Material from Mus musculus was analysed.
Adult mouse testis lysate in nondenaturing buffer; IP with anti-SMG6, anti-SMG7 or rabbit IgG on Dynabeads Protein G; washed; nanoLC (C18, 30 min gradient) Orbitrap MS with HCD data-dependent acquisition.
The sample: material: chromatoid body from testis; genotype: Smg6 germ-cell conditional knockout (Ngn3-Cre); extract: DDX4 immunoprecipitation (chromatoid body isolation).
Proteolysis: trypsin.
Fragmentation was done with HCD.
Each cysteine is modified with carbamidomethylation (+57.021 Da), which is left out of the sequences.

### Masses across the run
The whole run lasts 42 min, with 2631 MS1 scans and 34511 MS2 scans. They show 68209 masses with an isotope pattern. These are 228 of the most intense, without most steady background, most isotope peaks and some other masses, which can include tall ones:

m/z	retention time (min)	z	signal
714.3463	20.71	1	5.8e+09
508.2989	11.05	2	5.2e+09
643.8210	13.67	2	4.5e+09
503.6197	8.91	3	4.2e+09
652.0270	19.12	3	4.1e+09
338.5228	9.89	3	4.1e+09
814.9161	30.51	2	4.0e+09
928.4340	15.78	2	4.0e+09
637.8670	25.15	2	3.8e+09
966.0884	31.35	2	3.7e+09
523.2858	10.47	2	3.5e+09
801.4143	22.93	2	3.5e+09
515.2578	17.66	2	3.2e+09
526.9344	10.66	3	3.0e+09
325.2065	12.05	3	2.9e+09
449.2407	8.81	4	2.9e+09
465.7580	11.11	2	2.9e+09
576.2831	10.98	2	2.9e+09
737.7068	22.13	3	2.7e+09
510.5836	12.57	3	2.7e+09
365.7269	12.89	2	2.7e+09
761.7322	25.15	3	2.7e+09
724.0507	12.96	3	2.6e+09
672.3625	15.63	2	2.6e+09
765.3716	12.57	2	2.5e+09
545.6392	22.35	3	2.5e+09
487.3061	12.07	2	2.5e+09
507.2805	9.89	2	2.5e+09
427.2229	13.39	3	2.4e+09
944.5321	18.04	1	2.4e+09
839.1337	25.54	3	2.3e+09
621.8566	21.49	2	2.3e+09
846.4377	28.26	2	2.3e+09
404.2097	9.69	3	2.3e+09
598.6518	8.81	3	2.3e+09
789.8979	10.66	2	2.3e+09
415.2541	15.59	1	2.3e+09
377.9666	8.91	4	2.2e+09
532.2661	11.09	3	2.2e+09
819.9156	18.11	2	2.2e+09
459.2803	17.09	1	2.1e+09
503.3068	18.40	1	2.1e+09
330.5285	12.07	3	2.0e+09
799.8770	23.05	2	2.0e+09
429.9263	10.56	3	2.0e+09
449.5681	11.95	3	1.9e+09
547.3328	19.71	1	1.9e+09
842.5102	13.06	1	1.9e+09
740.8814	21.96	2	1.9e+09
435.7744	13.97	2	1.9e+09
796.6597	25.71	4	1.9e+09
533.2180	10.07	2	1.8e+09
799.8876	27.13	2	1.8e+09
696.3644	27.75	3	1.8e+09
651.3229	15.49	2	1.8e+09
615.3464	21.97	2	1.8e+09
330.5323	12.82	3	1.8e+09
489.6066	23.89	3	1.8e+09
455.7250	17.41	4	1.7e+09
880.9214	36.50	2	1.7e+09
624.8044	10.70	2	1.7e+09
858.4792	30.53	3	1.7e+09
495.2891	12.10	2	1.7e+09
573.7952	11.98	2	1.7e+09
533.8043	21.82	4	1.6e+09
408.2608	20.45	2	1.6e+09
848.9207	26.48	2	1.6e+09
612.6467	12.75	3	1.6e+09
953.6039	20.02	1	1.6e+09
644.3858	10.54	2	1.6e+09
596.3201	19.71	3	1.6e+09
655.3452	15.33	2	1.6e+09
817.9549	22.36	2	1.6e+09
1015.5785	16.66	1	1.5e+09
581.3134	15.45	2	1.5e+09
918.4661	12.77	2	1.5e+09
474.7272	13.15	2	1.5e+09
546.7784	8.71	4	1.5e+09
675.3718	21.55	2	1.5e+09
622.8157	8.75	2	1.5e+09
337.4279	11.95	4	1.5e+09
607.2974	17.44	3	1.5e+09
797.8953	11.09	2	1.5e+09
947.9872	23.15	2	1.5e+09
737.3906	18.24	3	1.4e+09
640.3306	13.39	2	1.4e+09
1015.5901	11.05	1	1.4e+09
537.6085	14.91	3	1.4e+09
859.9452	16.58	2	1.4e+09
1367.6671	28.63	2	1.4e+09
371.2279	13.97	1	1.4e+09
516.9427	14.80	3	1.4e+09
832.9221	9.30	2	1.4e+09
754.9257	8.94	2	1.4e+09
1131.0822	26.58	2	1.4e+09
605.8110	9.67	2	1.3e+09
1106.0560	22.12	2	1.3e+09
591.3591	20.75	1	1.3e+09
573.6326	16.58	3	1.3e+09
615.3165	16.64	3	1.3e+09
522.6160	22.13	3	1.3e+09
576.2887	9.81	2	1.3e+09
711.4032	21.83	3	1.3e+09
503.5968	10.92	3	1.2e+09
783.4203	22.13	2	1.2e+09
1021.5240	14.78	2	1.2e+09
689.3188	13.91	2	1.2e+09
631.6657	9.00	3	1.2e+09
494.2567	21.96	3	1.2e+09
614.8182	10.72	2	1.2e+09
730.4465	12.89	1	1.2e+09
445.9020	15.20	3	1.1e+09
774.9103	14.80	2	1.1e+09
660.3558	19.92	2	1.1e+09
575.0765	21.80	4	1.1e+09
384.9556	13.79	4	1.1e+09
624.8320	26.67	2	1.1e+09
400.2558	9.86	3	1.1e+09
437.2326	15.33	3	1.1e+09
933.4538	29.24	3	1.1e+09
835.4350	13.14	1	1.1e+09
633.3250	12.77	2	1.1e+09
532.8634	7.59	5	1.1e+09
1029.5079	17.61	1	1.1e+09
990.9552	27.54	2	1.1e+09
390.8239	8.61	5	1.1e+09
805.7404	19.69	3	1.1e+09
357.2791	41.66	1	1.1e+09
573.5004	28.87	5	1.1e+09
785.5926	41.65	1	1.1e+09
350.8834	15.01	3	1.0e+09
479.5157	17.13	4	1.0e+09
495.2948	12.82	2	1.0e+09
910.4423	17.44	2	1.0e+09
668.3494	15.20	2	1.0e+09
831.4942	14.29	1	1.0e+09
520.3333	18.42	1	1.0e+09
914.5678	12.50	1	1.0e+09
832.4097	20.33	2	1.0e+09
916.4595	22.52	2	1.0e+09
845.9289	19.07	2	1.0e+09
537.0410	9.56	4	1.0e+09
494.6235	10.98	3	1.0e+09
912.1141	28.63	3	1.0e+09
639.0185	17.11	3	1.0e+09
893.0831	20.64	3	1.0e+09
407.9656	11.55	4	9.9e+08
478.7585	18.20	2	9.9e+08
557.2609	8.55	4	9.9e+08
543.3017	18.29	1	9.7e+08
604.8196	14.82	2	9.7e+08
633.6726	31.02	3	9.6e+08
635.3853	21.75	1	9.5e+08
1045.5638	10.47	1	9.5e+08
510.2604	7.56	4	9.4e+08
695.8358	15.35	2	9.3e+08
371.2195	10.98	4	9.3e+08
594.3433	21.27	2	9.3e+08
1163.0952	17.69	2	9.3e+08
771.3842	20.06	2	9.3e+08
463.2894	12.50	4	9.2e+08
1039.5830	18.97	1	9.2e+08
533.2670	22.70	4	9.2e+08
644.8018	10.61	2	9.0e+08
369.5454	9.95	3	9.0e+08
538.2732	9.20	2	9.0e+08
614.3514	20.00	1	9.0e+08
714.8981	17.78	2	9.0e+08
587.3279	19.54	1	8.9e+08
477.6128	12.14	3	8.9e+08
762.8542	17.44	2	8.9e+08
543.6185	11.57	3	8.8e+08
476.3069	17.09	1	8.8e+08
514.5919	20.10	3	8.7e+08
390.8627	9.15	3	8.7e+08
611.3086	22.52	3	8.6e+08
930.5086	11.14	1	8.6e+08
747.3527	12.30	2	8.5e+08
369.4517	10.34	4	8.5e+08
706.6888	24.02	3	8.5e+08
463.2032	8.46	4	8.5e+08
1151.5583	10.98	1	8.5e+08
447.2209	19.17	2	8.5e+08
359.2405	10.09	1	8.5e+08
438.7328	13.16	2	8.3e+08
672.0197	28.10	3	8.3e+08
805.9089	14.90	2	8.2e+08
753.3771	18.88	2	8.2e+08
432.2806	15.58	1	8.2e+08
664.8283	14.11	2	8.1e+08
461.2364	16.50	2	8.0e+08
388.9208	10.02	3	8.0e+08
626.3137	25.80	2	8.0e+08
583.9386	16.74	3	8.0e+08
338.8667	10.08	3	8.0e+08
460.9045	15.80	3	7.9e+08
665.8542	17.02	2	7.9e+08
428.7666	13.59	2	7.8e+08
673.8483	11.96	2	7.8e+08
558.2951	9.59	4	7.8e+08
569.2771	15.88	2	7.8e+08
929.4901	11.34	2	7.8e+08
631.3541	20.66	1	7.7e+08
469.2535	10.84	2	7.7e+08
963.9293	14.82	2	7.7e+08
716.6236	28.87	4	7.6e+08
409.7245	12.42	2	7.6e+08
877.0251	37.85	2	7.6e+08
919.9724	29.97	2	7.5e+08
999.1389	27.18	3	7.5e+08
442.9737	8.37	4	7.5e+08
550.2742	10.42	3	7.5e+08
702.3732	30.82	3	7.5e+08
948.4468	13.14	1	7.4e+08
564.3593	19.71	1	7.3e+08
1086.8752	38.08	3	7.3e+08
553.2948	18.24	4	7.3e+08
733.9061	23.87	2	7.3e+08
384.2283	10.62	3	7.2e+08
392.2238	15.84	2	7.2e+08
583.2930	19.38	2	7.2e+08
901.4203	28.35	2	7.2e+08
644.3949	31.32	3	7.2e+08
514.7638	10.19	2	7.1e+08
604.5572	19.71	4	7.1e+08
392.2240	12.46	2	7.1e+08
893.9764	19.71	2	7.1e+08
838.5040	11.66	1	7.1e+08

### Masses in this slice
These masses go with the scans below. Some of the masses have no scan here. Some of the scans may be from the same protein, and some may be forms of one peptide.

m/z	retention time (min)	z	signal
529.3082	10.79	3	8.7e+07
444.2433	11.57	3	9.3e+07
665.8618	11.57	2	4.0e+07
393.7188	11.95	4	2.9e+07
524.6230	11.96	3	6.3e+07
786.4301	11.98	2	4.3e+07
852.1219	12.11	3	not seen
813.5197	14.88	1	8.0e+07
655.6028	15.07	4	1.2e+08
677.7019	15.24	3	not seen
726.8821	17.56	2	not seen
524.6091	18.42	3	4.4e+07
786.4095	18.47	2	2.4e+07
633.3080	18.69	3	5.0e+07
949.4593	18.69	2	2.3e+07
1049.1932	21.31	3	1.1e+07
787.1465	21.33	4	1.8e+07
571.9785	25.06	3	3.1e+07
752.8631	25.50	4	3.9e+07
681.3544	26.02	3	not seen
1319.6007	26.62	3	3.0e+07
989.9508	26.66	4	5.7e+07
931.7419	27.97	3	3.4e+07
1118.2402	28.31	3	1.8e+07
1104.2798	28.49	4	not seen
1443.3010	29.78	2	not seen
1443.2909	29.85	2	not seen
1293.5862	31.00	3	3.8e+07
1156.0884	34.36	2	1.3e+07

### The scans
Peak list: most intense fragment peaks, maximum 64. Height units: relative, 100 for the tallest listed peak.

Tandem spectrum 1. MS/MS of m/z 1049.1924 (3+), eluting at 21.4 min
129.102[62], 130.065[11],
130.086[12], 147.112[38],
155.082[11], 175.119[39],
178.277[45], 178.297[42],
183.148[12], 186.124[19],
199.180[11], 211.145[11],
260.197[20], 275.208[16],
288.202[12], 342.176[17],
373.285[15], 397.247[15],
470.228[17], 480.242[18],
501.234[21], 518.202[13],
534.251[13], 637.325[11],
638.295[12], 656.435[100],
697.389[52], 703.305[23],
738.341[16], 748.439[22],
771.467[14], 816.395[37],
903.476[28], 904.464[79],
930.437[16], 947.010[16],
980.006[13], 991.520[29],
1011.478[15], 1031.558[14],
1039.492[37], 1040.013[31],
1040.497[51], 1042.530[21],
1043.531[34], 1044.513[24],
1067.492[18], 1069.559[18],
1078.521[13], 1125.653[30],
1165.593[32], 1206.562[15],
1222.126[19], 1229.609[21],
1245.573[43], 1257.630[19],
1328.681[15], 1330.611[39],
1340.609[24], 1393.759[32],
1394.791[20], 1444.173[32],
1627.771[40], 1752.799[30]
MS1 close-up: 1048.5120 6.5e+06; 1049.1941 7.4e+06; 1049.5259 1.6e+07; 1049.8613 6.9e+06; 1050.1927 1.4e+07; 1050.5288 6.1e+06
Peak annotations: 147.112 y1; 260.197 y2; 373.285 y3; 656.435 y6; 771.467 y7; 1125.653 y10; 1393.759 y13; 697.389 y13++; 903.476 y17++; 947.010 y18++; 1165.593 y22++; 1222.126 y23++; 186.124 b2; 501.234 b5; 703.305 b7; 816.395 b8; 930.437 b10; 1067.492 b11; 534.251 b11++; 1340.609 b13; 1752.799 b17; 1245.573 b24++; 129.102 y1-H2O; 130.086 y1-NH3; 1043.531 precursor-NH3+++; 155.082 int(GP); 397.247 int(PSVL); 470.228 int(PEKD)
Call: GKDEAMAIGGHWSPSLDGPNPEKDPSVLIK (99%)

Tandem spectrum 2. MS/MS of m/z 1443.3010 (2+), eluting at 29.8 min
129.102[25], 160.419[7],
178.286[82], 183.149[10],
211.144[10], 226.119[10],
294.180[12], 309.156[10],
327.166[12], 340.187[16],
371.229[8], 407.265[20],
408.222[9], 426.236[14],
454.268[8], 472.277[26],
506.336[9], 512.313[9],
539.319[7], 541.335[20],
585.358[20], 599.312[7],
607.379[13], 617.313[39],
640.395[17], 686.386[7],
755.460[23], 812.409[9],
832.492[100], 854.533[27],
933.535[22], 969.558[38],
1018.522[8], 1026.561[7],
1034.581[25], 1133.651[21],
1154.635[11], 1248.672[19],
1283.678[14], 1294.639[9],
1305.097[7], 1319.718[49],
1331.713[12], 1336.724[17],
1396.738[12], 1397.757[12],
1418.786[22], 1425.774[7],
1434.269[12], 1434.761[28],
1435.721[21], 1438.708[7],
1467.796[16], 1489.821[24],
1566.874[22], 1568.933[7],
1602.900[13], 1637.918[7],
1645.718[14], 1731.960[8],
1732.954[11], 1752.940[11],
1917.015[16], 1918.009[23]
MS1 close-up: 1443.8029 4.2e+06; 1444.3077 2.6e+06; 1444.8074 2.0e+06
Peak annotations: 294.180 y2; 407.265 y3; 506.336 y4; 607.379 y5; 832.492 y7; 933.535 y8; 1034.581 y9; 1133.651 y10; 1248.672 y11; 1319.718 y12; 1418.786 y13; 1489.821 y14; 1602.900 y15; 1731.960 y16; 1917.015 y18; 472.277 b4; 585.358 b5; 755.460 b7; 854.533 b8; 969.558 b9; 1154.635 b11; 1283.678 b12; 1467.796 b14; 1566.874 b15; 1637.918 b16; 1752.940 b17; 129.102 y1-H2O; 454.268 b4-H2O; 1434.269 precursor-H2O++; 1434.761 precursor-NH3++; 226.119 int(PQ); 309.156 int(TPQ-H2O); 327.166 int(TPQ); 371.229 int(LKE); 426.236 int(PQTV); 539.319 int(PQTVL); 686.386 int(PQTVLF); 1732.954 y16 M+1; 1918.009 y18 M+1
Call: TLKELGLVDGQELAVADVTTPQTVLFK (99%)

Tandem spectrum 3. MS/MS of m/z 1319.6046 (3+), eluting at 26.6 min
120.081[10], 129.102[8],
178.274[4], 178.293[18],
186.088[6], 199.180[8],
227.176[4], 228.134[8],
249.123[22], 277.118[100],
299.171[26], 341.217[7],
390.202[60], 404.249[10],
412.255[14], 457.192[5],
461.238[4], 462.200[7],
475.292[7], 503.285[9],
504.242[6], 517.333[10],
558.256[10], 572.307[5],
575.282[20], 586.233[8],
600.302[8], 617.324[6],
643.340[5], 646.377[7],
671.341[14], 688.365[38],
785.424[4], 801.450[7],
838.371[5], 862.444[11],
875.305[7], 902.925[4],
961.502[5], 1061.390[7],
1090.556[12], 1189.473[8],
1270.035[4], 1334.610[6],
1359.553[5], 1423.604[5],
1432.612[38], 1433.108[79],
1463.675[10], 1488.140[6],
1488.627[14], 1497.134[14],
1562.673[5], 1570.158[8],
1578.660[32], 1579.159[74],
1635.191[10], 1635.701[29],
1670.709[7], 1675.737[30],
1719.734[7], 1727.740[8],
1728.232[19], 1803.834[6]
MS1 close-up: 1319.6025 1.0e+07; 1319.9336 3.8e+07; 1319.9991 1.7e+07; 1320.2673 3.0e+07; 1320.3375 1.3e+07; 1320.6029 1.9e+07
Peak annotations: 404.249 y3; 517.333 y4; 646.377 y5; 862.444 y7; 961.502 y8; 1090.556 y9; 1334.610 y11; 1463.675 y12; 1675.737 y14; 838.371 y14++; 1803.834 y15; 1432.612 y23++; 1497.134 y24++; 1578.660 y25++; 1635.191 y26++; 1670.709 y27++; 1727.740 y28++; 277.118 b2; 390.202 b3; 503.285 b4; 617.324 b5; 688.365 b6; 801.450 b7; 129.102 y1-H2O; 1423.604 y23-H2O++; 1488.140 y24-H2O++; 1488.627 y24-NH3++; 1570.158 y25-NH3++; 600.302 b5-NH3; 671.341 b6-NH3; 249.123 a2; 475.292 a4; 186.088 int(NA); 199.180 int(II-CO); 227.176 int(II); 228.134 int(IN); 299.171 int(INA); 341.217 int(IIN); 412.255 int(IINA); 457.192 int(EPTE); 586.233 int(PTEEE); 120.081 F immonium; 1433.108 y23++ M+1; 1579.159 y25++ M+1; 1635.701 y26++ M+1; 1728.232 y28++ M+1
Call: FEIINAIYEPTEEECEWKPDEEDEVSEELKEK (99%)

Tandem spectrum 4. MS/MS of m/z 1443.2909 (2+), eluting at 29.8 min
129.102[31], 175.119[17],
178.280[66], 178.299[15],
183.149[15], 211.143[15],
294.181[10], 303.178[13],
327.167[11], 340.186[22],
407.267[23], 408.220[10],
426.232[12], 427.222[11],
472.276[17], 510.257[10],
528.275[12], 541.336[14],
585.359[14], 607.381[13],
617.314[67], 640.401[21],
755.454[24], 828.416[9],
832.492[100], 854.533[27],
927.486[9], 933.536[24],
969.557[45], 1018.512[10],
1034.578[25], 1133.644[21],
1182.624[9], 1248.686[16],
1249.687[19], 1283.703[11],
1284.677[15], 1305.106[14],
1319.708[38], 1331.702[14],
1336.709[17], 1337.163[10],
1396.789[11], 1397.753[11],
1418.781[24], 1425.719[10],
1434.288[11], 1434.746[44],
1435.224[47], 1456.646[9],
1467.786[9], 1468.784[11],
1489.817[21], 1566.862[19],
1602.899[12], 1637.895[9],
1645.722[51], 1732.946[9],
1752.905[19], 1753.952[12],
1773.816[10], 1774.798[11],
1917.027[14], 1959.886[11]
The same precursor as scan 2 and at about the same time. Shared peaks include that scan's y9, y10, y11, y12, y13, y14, y15 and y18.
Peak annotations: 294.181 y2; 407.267 y3; 607.381 y5; 832.492 y7; 933.536 y8; 1034.578 y9; 1133.644 y10; 1248.686 y11; 1319.708 y12; 1418.781 y13; 1489.817 y14; 1602.899 y15; 1917.027 y18; 472.276 b4; 585.359 b5; 755.454 b7; 854.533 b8; 969.557 b9; 1283.703 b12; 1396.789 b13; 1467.786 b14; 1566.862 b15; 1637.895 b16; 1752.905 b17; 129.102 y1-H2O; 1434.288 precursor-H2O++; 327.167 int(TPQ); 426.232 int(PQTV); 1249.687 y11 M+1; 1468.784 b14 M+1
Call: TLKELGLVDGQELAVADVTTPQTVLFK (90%)

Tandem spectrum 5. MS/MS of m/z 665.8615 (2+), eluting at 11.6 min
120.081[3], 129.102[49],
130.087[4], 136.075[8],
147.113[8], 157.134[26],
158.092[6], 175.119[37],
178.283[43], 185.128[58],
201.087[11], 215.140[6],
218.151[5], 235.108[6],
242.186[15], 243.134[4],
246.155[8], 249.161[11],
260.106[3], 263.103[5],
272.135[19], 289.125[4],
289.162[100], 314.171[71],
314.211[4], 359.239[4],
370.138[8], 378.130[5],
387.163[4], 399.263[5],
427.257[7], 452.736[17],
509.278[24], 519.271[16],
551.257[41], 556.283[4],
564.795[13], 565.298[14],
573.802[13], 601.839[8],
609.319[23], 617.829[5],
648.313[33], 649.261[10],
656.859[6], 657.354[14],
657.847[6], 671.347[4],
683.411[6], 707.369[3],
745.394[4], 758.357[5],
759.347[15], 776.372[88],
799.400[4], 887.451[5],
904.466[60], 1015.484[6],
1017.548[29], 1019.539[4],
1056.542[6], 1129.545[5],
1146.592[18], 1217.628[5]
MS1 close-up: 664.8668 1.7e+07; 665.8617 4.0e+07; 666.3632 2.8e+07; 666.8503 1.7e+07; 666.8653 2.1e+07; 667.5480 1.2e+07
Peak annotations: 175.119 y1; 246.155 y2; 359.239 y3; 519.271 y4; 648.313 y5; 776.372 y6; 904.466 y7; 452.736 y7++; 1017.548 y8; 509.278 y8++; 1146.592 y9; 573.802 y9++; 1217.628 y10; 609.319 y10++; 185.128 b2; 314.171 b3; 427.257 b4; 683.411 b6; 158.092 y1-NH3; 758.357 y6-H2O; 759.347 y6-NH3; 564.795 y9-H2O++; 157.134 a2; 399.263 a4; 656.859 precursor-H2O++; 201.087 int(AE); 215.140 int(EL-CO); 242.186 int(LK); 243.134 int(EL); 565.298 y9-H2O++ M+1
Call: LAELKQECLAR (99%)

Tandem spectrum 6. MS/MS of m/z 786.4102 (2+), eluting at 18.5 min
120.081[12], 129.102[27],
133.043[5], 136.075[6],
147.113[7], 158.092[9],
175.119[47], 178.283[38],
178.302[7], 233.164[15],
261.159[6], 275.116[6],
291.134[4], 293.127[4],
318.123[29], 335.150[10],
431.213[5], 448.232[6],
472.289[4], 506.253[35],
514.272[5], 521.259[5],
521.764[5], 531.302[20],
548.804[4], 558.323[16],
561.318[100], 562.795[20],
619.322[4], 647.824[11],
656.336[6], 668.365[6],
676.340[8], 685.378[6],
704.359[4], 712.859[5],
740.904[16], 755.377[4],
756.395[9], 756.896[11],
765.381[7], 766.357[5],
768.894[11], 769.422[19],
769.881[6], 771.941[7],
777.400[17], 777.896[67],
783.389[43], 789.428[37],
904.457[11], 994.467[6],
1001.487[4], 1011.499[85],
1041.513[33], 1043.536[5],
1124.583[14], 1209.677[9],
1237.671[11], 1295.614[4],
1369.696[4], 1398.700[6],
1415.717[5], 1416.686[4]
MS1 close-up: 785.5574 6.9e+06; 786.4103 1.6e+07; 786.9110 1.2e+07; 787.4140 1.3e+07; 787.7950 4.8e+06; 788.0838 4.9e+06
Peak annotations: 175.119 y1; 335.150 y2; 448.232 y3; 561.318 y4; 676.340 y5; 789.428 y6; 904.457 y7; 1041.513 y8; 521.259 y8++; 656.336 y10++; 261.159 b2; 531.302 b4; 668.365 b5; 783.389 b6; 1011.499 b8; 506.253 b8++; 1124.583 b9; 562.795 b9++; 1237.671 b10; 158.092 y1-NH3; 318.123 y2-NH3; 647.824 y10-NH3++; 704.359 y11-NH3++; 514.272 b4-NH3; 765.381 b6-H2O; 766.357 b6-NH3; 994.467 b8-NH3; 233.164 a2; 1209.677 a10; 777.400 precursor-H2O++; 777.896 precursor-NH3++; 120.081 F immonium; 133.043 C(cam) immonium; 521.764 y8++ M+1
Call: FLNRHDLDLICR (99%)

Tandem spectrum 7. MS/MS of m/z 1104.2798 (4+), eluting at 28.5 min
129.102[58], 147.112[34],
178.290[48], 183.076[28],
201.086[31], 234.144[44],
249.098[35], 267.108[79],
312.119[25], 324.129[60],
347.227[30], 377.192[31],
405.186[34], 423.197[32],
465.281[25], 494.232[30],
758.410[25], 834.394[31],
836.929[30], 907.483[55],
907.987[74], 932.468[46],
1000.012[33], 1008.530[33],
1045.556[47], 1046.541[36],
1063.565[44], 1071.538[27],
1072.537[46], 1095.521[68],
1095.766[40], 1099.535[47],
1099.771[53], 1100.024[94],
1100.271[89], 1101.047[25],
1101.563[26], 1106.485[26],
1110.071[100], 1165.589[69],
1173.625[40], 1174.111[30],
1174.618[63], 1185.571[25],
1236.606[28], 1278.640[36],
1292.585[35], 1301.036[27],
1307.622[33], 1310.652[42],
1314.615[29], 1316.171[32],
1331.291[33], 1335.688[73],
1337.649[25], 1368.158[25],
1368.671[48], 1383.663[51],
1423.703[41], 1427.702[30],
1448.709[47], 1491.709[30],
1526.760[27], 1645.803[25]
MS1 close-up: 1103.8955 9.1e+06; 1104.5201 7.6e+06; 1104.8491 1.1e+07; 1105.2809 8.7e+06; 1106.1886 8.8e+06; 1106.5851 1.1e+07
Peak annotations: 147.112 y1; 907.483 y15++; 267.108 b2; 324.129 b3; 423.197 b4; 494.232 b5; 129.102 y1-H2O; 249.098 b2-H2O; 405.186 b4-H2O; 1106.485 b12-H2O; 1099.771 precursor-NH3++++; 907.987 y15++ M+1; 1100.024 precursor-NH3++++ M+1; 1100.271 precursor-NH3++++ M+2
Call: EHGVASQADSAAPSERFEGPCIDSTPWTTEEQKLLEQALK via the M+1 peak (55%)

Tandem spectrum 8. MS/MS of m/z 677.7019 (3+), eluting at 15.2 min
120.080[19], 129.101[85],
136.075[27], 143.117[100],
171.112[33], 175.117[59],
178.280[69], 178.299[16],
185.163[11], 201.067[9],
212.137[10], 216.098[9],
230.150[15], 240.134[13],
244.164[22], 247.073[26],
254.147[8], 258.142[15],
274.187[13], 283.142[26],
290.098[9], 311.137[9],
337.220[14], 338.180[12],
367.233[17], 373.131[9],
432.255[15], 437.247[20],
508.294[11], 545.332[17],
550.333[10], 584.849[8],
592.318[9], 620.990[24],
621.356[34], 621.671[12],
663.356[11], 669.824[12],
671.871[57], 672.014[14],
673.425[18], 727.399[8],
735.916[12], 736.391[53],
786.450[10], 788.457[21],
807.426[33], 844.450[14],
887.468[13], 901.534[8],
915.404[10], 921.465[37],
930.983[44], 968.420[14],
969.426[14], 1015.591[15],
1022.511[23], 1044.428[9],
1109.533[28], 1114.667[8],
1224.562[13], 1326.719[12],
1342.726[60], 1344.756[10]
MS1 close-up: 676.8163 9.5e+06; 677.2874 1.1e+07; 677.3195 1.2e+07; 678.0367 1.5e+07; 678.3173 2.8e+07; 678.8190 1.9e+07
Peak annotations: 175.117 y1; 432.255 y3; 545.332 y4; 673.425 y5; 337.220 y5++; 788.457 y6; 901.534 y7; 1015.591 y8; 508.294 y8++; 1114.667 y9; 1342.726 y11; 671.871 y11++; 735.916 y12++; 786.450 y13++; 887.468 y15++; 930.983 y16++; 620.990 y16+++; 171.112 b2; 258.142 b3; 663.356 y11-NH3++; 727.399 y12-NH3++; 240.134 b3-H2O; 143.117 a2; 230.150 a3; 672.014 precursor-NH3+++; 290.098 int(SSD)
Call: GLSSDTKPMVNLDKLKER (99%)
Apparently also in the isolation window: MDSTNADALYVR (2+, m/z 678.32): 247.073 b2; 274.187 y2; 437.247 y3; 550.333 y4; 736.391 y6; 807.426 y7; 921.465 y8; 1022.511 y9

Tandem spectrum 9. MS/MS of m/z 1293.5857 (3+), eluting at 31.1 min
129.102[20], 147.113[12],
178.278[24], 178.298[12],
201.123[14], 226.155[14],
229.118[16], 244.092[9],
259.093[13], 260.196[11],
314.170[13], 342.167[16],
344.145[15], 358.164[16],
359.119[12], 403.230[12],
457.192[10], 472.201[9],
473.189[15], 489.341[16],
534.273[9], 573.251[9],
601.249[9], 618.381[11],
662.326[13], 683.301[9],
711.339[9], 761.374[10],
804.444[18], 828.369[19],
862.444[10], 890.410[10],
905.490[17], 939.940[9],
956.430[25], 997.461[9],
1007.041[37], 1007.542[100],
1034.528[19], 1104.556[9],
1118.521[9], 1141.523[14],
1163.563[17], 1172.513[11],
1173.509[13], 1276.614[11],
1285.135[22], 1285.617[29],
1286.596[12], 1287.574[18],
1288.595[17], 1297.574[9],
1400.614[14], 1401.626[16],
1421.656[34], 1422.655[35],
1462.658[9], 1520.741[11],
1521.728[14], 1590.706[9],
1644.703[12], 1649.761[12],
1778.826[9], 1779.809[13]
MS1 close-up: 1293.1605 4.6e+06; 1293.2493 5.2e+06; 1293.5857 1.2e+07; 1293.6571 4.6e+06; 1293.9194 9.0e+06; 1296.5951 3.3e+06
Peak annotations: 147.113 y1; 260.196 y2; 489.341 y4; 618.381 y5; 804.444 y7; 905.490 y8; 1034.528 y9; 1163.563 y10; 1421.656 y12; 711.339 y12++; 1520.741 y13; 1649.761 y14; 1778.826 y15; 1173.509 b10; 1286.596 b11; 1401.626 b12; 1644.703 b14; 129.102 y1-H2O; 683.301 b6-NH3; 1287.574 precursor-H2O+++; 344.145 int(DID); 359.119 int(DQD); 472.201 int(LDQD); 473.189 int(DLED); 1422.655 y12 M+1
Call: [Carbamyl]-ADIDNKEQSELDQDLEDVEEVEEEETGEETKIK (55%)

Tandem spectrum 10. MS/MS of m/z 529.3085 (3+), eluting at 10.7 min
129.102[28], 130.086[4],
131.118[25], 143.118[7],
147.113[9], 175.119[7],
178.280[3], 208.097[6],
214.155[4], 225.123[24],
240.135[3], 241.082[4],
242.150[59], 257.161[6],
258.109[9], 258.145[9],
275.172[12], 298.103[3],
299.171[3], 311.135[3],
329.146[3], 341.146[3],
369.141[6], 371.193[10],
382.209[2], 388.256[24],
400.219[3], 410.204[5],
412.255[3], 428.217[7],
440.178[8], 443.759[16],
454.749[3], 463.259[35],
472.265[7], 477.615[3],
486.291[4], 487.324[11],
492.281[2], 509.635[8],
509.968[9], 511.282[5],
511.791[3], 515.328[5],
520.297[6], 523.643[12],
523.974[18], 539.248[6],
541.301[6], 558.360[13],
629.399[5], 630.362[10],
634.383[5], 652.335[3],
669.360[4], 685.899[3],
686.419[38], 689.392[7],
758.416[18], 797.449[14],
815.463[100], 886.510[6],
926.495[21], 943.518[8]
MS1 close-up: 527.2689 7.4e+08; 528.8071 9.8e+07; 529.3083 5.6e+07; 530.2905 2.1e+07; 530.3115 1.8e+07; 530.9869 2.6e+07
Peak annotations: 175.119 y1; 515.328 y4; 630.362 y5; 758.416 y6; 886.510 y7; 443.759 y7++; 509.968 y13+++; 520.297 y9-NH3++; 634.383 y11-H2O++; 143.118 a2
Call: GLETKGIKQDLINR via the M+1 peak (70%) / KQLAELETWVLQK (5%)
More than one sequence is compatible with the scan.

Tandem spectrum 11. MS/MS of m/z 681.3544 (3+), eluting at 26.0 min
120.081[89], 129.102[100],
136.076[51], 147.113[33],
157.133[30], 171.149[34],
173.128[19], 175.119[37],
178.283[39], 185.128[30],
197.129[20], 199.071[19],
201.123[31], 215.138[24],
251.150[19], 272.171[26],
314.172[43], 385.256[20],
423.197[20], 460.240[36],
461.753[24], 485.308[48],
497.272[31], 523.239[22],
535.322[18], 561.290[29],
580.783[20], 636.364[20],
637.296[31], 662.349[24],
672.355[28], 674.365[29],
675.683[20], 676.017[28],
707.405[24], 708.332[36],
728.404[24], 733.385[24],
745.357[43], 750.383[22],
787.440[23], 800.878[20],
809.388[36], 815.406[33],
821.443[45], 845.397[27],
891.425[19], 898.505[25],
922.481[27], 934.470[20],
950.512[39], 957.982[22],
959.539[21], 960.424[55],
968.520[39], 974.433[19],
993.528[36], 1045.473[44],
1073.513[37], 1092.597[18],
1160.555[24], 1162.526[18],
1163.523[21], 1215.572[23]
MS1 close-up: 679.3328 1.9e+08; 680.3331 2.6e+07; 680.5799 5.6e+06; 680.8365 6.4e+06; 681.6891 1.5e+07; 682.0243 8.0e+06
Peak annotations: 175.119 y1; 637.296 y5; 708.332 y6; 845.397 y7; 423.197 y7++; 974.433 y8; 1045.473 y9; 523.239 y9++; 1215.572 y11; 815.406 y15++; 728.404 b7; 898.505 b9; 934.470 b18++; 675.683 precursor-NH3+++; 120.081 F immonium; 676.017 precursor-NH3+++ M+1
Call: KANVMALVAVAEHAGEFER (99%)

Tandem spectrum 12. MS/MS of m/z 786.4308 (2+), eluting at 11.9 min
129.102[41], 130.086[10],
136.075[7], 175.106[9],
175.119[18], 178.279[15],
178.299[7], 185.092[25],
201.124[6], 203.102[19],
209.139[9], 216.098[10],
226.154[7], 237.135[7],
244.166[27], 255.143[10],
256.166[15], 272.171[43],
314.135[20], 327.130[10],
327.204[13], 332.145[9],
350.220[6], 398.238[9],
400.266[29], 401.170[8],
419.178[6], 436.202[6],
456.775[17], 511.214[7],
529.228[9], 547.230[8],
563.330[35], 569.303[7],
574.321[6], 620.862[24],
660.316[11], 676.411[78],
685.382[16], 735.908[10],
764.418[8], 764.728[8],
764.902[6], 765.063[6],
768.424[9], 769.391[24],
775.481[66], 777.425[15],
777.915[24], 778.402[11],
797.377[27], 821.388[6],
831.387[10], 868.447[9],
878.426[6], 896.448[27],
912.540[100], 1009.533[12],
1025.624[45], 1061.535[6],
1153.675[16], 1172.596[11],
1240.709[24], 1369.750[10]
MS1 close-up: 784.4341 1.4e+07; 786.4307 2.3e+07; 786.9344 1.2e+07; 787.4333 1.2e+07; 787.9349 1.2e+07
Peak annotations: 175.119 y1; 272.171 y2; 400.266 y3; 563.330 y4; 676.411 y5; 775.481 y6; 912.540 y7; 456.775 y7++; 1025.624 y8; 1153.675 y9; 1240.709 y10; 620.862 y10++; 1369.750 y11; 685.382 y11++; 735.908 y12++; 203.102 b2; 332.145 b3; 419.178 b4; 547.230 b5; 660.316 b6; 797.377 b7; 896.448 b8; 1009.533 b9; 1172.596 b10; 255.143 y2-NH3; 185.092 b2-H2O; 314.135 b3-H2O; 401.170 b4-H2O; 529.228 b5-H2O; 878.426 b8-H2O; 175.106 a2; 868.447 a8; 777.425 precursor-H2O++; 777.915 precursor-NH3++; 209.139 int(HV-CO); 216.098 int(SQ); 226.154 int(KP); 237.135 int(HV); 350.220 int(LHV); 136.075 Y immonium
Call: TTESQLHVLYKPR (99%)

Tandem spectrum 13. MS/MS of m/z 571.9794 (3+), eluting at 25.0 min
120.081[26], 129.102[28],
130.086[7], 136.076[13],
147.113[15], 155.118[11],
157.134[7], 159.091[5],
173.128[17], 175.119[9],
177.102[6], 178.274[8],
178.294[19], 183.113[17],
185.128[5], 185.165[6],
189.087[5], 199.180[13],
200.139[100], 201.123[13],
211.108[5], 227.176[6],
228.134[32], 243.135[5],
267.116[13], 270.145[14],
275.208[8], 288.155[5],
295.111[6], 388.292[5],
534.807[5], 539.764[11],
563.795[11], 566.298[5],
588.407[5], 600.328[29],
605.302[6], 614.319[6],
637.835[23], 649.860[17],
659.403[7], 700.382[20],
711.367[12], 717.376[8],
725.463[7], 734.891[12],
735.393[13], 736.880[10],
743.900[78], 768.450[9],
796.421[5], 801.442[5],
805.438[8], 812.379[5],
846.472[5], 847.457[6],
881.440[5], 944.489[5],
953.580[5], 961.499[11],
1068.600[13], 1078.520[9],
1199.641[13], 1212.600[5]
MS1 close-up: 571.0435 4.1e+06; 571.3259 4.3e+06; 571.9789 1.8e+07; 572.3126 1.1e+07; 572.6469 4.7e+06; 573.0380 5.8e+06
Peak annotations: 147.113 y1; 275.208 y2; 388.292 y3; 588.407 y5; 725.463 y6; 953.580 y8; 1068.600 y9; 534.807 y9++; 1199.641 y10; 600.328 y10++; 649.860 y11++; 700.382 y12++; 743.900 y13++; 228.134 b2; 129.102 y1-H2O; 130.086 y1-NH3; 734.891 y13-H2O++; 735.393 y13-NH3++; 211.108 b2-NH3; 200.139 a2; 566.298 precursor-NH3+++; 173.128 int(LS-CO); 183.113 int(LS-H2O); 189.087 int(ST); 201.123 int(LS); 270.145 int(STV-H2O); 288.155 int(STV)
Call: NLSTVMDDIHTVLKK (99%)

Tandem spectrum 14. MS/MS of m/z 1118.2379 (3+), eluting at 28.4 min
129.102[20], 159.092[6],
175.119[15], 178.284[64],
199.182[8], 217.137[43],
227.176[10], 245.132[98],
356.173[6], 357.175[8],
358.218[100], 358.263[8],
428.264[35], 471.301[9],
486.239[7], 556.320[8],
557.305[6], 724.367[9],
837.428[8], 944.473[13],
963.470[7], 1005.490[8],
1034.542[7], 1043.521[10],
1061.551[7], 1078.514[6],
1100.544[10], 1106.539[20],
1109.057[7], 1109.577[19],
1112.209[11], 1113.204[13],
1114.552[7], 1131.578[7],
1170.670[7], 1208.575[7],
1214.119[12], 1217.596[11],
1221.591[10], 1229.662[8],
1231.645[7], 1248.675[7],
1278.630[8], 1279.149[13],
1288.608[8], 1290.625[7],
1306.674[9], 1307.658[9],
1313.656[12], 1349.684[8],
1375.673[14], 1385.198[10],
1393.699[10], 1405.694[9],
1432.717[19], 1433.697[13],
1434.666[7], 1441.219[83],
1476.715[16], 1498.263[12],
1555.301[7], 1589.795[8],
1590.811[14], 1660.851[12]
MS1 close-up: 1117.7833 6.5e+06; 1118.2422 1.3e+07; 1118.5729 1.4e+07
Peak annotations: 175.119 y1; 428.264 y4; 557.305 y5; 944.473 y8; 1043.521 y9; 1217.596 y11; 1288.608 y12; 1375.673 y13; 1476.715 y14; 1589.795 y15; 1660.851 y16; 1313.656 y26++; 1441.219 y29++; 245.132 b2; 358.218 b3; 471.301 b4; 1432.717 y29-NH3++; 837.428 b17-H2O++; 217.137 a2; 199.182 int(LL-CO); 227.176 int(LL); 1590.811 y15 M+1
Call: MLLLPSAAEGQGTAITHALTSASSVCQVEPVGR via the M+1 peak (85%)

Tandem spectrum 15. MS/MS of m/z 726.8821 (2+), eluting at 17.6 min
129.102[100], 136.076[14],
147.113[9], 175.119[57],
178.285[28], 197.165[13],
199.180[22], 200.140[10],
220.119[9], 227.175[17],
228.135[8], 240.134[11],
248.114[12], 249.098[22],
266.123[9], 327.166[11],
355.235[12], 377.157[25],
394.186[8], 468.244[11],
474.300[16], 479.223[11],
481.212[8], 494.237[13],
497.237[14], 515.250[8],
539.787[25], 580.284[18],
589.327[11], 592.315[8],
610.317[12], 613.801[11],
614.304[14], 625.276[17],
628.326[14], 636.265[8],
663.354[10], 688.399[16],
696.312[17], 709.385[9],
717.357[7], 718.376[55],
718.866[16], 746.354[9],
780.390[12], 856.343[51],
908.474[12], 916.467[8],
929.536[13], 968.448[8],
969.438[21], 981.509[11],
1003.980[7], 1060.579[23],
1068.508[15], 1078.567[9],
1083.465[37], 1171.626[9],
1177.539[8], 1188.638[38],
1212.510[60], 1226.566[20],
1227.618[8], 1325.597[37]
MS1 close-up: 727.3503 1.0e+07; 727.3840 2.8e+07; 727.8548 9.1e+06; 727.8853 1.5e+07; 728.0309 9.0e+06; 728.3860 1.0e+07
Peak annotations: 175.119 y1; 780.390 y6; 908.474 y7; 1068.508 y8; 1226.566 y10; 613.801 y10++; 227.175 b2; 199.180 a2; 718.376 precursor-NH3++; 614.304 y10++ M+1
Call: LLSACKELFSER (90%)

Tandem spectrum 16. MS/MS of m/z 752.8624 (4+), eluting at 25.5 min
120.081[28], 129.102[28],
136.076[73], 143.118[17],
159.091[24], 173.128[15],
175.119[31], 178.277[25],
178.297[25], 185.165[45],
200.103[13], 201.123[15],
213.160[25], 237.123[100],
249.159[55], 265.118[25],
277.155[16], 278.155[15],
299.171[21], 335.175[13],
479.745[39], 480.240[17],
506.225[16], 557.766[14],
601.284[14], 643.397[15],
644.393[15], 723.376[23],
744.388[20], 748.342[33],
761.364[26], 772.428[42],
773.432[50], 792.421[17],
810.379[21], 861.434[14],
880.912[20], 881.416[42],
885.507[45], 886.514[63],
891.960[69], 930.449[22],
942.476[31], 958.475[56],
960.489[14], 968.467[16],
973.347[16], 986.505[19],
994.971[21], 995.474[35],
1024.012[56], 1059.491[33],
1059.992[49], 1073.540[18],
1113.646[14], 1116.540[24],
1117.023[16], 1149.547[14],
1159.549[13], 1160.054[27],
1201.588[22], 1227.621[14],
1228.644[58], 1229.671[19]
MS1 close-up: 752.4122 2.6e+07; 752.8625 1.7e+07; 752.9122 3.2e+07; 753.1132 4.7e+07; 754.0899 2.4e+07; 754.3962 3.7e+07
Peak annotations: 278.155 y2; 335.175 y3; 601.284 y5; 748.342 y6; 861.434 y7; 958.475 y8; 479.745 y8++; 1201.588 y11; 880.912 y15++; 930.449 y16++; 994.971 y17++; 1059.491 y18++; 1159.549 y20++; 265.118 b2; 1149.547 b10; 129.102 y1-H2O; 237.123 a2; 299.171 int(QGL); 120.081 F immonium; 136.076 Y immonium; 881.416 y15++ M+1; 995.474 y17++ M+1; 1059.992 y18++ M+1; 1160.054 y20++ M+1
Call: TYQGLQSLEEVCVYHSGVPIFHEGMK (99%)

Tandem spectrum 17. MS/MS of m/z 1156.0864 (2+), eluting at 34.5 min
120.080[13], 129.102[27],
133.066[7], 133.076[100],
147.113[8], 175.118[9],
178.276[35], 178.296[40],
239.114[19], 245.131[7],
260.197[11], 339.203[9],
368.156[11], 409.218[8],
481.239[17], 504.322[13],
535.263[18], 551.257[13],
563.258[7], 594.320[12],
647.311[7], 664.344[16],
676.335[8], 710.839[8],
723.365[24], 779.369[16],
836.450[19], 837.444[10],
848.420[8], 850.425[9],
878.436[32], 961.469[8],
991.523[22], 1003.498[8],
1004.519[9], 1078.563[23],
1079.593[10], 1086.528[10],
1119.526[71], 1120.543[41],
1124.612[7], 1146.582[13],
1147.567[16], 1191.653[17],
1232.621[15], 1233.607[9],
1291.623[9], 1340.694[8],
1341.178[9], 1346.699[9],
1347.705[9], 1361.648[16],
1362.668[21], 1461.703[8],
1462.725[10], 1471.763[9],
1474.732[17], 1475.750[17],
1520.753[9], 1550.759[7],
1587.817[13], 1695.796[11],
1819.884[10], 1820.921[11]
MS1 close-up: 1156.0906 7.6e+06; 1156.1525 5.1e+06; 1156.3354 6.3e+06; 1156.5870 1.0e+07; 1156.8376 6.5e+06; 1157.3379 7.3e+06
Peak annotations: 175.118 y1; 535.263 y4; 1119.526 y9; 1361.648 y11; 1474.732 y12; 1587.817 y13; 239.114 b2; 368.156 b3; 481.239 b4; 594.320 b5; 723.365 b6; 836.450 b7; 1078.563 b9; 1191.653 b10; 551.257 y9-H2O++; 850.425 y14-NH3++; 1146.582 precursor-H2O++; 339.203 int(IPQ)
Call: HTEILEILEIPQLMDTCVR via the M+1 peak (90%)

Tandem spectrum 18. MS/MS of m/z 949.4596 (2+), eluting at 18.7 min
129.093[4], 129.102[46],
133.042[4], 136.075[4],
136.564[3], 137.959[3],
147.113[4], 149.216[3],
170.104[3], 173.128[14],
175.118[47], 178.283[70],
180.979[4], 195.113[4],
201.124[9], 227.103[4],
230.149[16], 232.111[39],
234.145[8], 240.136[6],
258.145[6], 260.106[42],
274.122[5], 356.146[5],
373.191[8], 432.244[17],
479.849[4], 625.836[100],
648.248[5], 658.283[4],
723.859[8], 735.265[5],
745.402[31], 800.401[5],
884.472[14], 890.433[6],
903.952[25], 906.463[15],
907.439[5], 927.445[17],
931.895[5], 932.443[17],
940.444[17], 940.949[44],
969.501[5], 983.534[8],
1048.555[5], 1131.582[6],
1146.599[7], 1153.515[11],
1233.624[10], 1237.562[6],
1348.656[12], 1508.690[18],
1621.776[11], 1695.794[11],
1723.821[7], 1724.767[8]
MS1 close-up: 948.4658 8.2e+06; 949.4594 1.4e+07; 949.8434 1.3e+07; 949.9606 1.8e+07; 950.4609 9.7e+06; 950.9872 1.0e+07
Peak annotations: 175.118 y1; 745.402 y6; 625.836 y10++; 260.106 b2; 373.191 b3; 648.248 b5; 1153.515 b9; 884.472 y7-NH3; 1146.599 y9-NH3; 1348.656 y11-NH3; 1508.690 y12-NH3; 1621.776 y13-NH3; 133.042 a1; 232.111 a2; 940.444 precursor-H2O++; 940.949 precursor-NH3++; 274.122 int(IC); 136.075 Y immonium
Call: CVICDSYVRPCTLVR (90%)

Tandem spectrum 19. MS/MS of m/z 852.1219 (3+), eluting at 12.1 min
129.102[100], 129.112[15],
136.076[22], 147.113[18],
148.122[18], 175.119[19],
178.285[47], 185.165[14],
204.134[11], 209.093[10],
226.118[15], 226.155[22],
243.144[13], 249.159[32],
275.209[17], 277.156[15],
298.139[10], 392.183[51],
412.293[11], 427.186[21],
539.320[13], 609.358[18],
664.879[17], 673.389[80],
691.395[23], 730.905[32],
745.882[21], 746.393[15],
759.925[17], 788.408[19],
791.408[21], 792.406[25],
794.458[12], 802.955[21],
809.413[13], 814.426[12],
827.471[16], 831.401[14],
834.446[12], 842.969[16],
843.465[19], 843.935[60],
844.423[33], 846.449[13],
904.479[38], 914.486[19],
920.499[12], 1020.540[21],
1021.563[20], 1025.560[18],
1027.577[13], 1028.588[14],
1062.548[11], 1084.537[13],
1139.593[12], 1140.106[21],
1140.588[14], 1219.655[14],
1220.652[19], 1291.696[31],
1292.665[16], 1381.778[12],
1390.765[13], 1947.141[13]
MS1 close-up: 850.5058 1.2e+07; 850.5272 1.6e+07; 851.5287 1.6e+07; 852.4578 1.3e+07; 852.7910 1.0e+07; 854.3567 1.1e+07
Peak annotations: 147.113 y1; 275.209 y2; 827.471 y8; 1027.577 y10; 1381.778 y13; 691.395 y13++; 904.479 y17++; 1025.560 y19++; 1139.593 y21++; 814.426 y22+++; 277.156 b2; 392.183 b3; 1140.588 b21++; 129.102 y1-H2O; 249.159 a2; 846.449 precursor-NH3+++; 298.139 int(PEA); 427.186 int(PEAE); 136.076 Y immonium; 1028.588 y10 M+1
Call: IYDLNKPEAEPKEISGHTSGIKK (90%)

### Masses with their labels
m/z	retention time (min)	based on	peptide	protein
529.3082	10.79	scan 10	GLETKGIKQDLINR via the M+1 peak (uncertain)	Sarnp, if the peptide is right
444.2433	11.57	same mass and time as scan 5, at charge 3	LAELKQECLAR	Sarnp
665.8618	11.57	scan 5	LAELKQECLAR	Sarnp
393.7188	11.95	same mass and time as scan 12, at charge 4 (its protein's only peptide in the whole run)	TTESQLHVLYKPR	Tcam1 (rests on one peptide)
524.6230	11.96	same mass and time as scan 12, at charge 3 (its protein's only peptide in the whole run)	TTESQLHVLYKPR	Tcam1 (rests on one peptide)
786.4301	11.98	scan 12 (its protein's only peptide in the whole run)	TTESQLHVLYKPR	Tcam1 (rests on one peptide)
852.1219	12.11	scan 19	IYDLNKPEAEPKEISGHTSGIKK	Strap
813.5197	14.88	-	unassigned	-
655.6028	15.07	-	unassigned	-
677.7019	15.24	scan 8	GLSSDTKPMVNLDKLKER	Sarnp
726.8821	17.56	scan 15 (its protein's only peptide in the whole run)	LLSACKELFSER	Gemin5 (rests on one peptide)
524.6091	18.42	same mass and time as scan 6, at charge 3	FLNRHDLDLICR	Ppp1cb
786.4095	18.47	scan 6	FLNRHDLDLICR	Ppp1cb
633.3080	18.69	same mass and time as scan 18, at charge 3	CVICDSYVRPCTLVR	Phf5a
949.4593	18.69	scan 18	CVICDSYVRPCTLVR	Phf5a
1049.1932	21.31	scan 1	GKDEAMAIGGHWSPSLDGPNPEKDPSVLIK	Ccar1
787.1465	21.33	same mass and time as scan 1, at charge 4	GKDEAMAIGGHWSPSLDGPNPEKDPSVLIK	Ccar1
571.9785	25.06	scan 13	NLSTVMDDIHTVLKK	Ccar1
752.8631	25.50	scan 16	TYQGLQSLEEVCVYHSGVPIFHEGMK	Chordc1
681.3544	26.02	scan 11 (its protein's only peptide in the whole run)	KANVMALVAVAEHAGEFER	Tatdn3 (rests on one peptide)
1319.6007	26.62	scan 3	FEIINAIYEPTEEECEWKPDEEDEVSEELKEK	Nap1l1
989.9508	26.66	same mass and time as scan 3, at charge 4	FEIINAIYEPTEEECEWKPDEEDEVSEELKEK	Nap1l1
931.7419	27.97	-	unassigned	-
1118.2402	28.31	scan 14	MLLLPSAAEGQGTAITHALTSASSVCQVEPVGR via the M+1 peak	Dnajc2
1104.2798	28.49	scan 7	EHGVASQADSAAPSERFEGPCIDSTPWTTEEQKLLEQALK via the M+1 peak (uncertain)	Dnajc2, if the peptide is right
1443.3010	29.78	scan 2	TLKELGLVDGQELAVADVTTPQTVLFK	Uba3
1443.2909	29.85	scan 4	TLKELGLVDGQELAVADVTTPQTVLFK	Uba3
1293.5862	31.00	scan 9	[Carbamyl]-ADIDNKEQSELDQDLEDVEEVEEEETGEETKIK (uncertain)	Nap1l1, if the peptide is right
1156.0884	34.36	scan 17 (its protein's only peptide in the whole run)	HTEILEILEIPQLMDTCVR via the M+1 peak	Cog8 (rests on one peptide)

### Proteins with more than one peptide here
- Scans 1 and 13: 2 peptides of Cell division cycle and apoptosis regulator protein 1 (Ccar1, Q8CH18). These scans cover residues 490-519 and 1113-1127 of its 1146 residues.
- Scans 5 and 8: 2 peptides of SAP domain-containing ribonucleoprotein (Sarnp, Q9D1J3). These scans cover residues 13-23 and 136-153 of its 210 residues. Scan 10 may belong here too.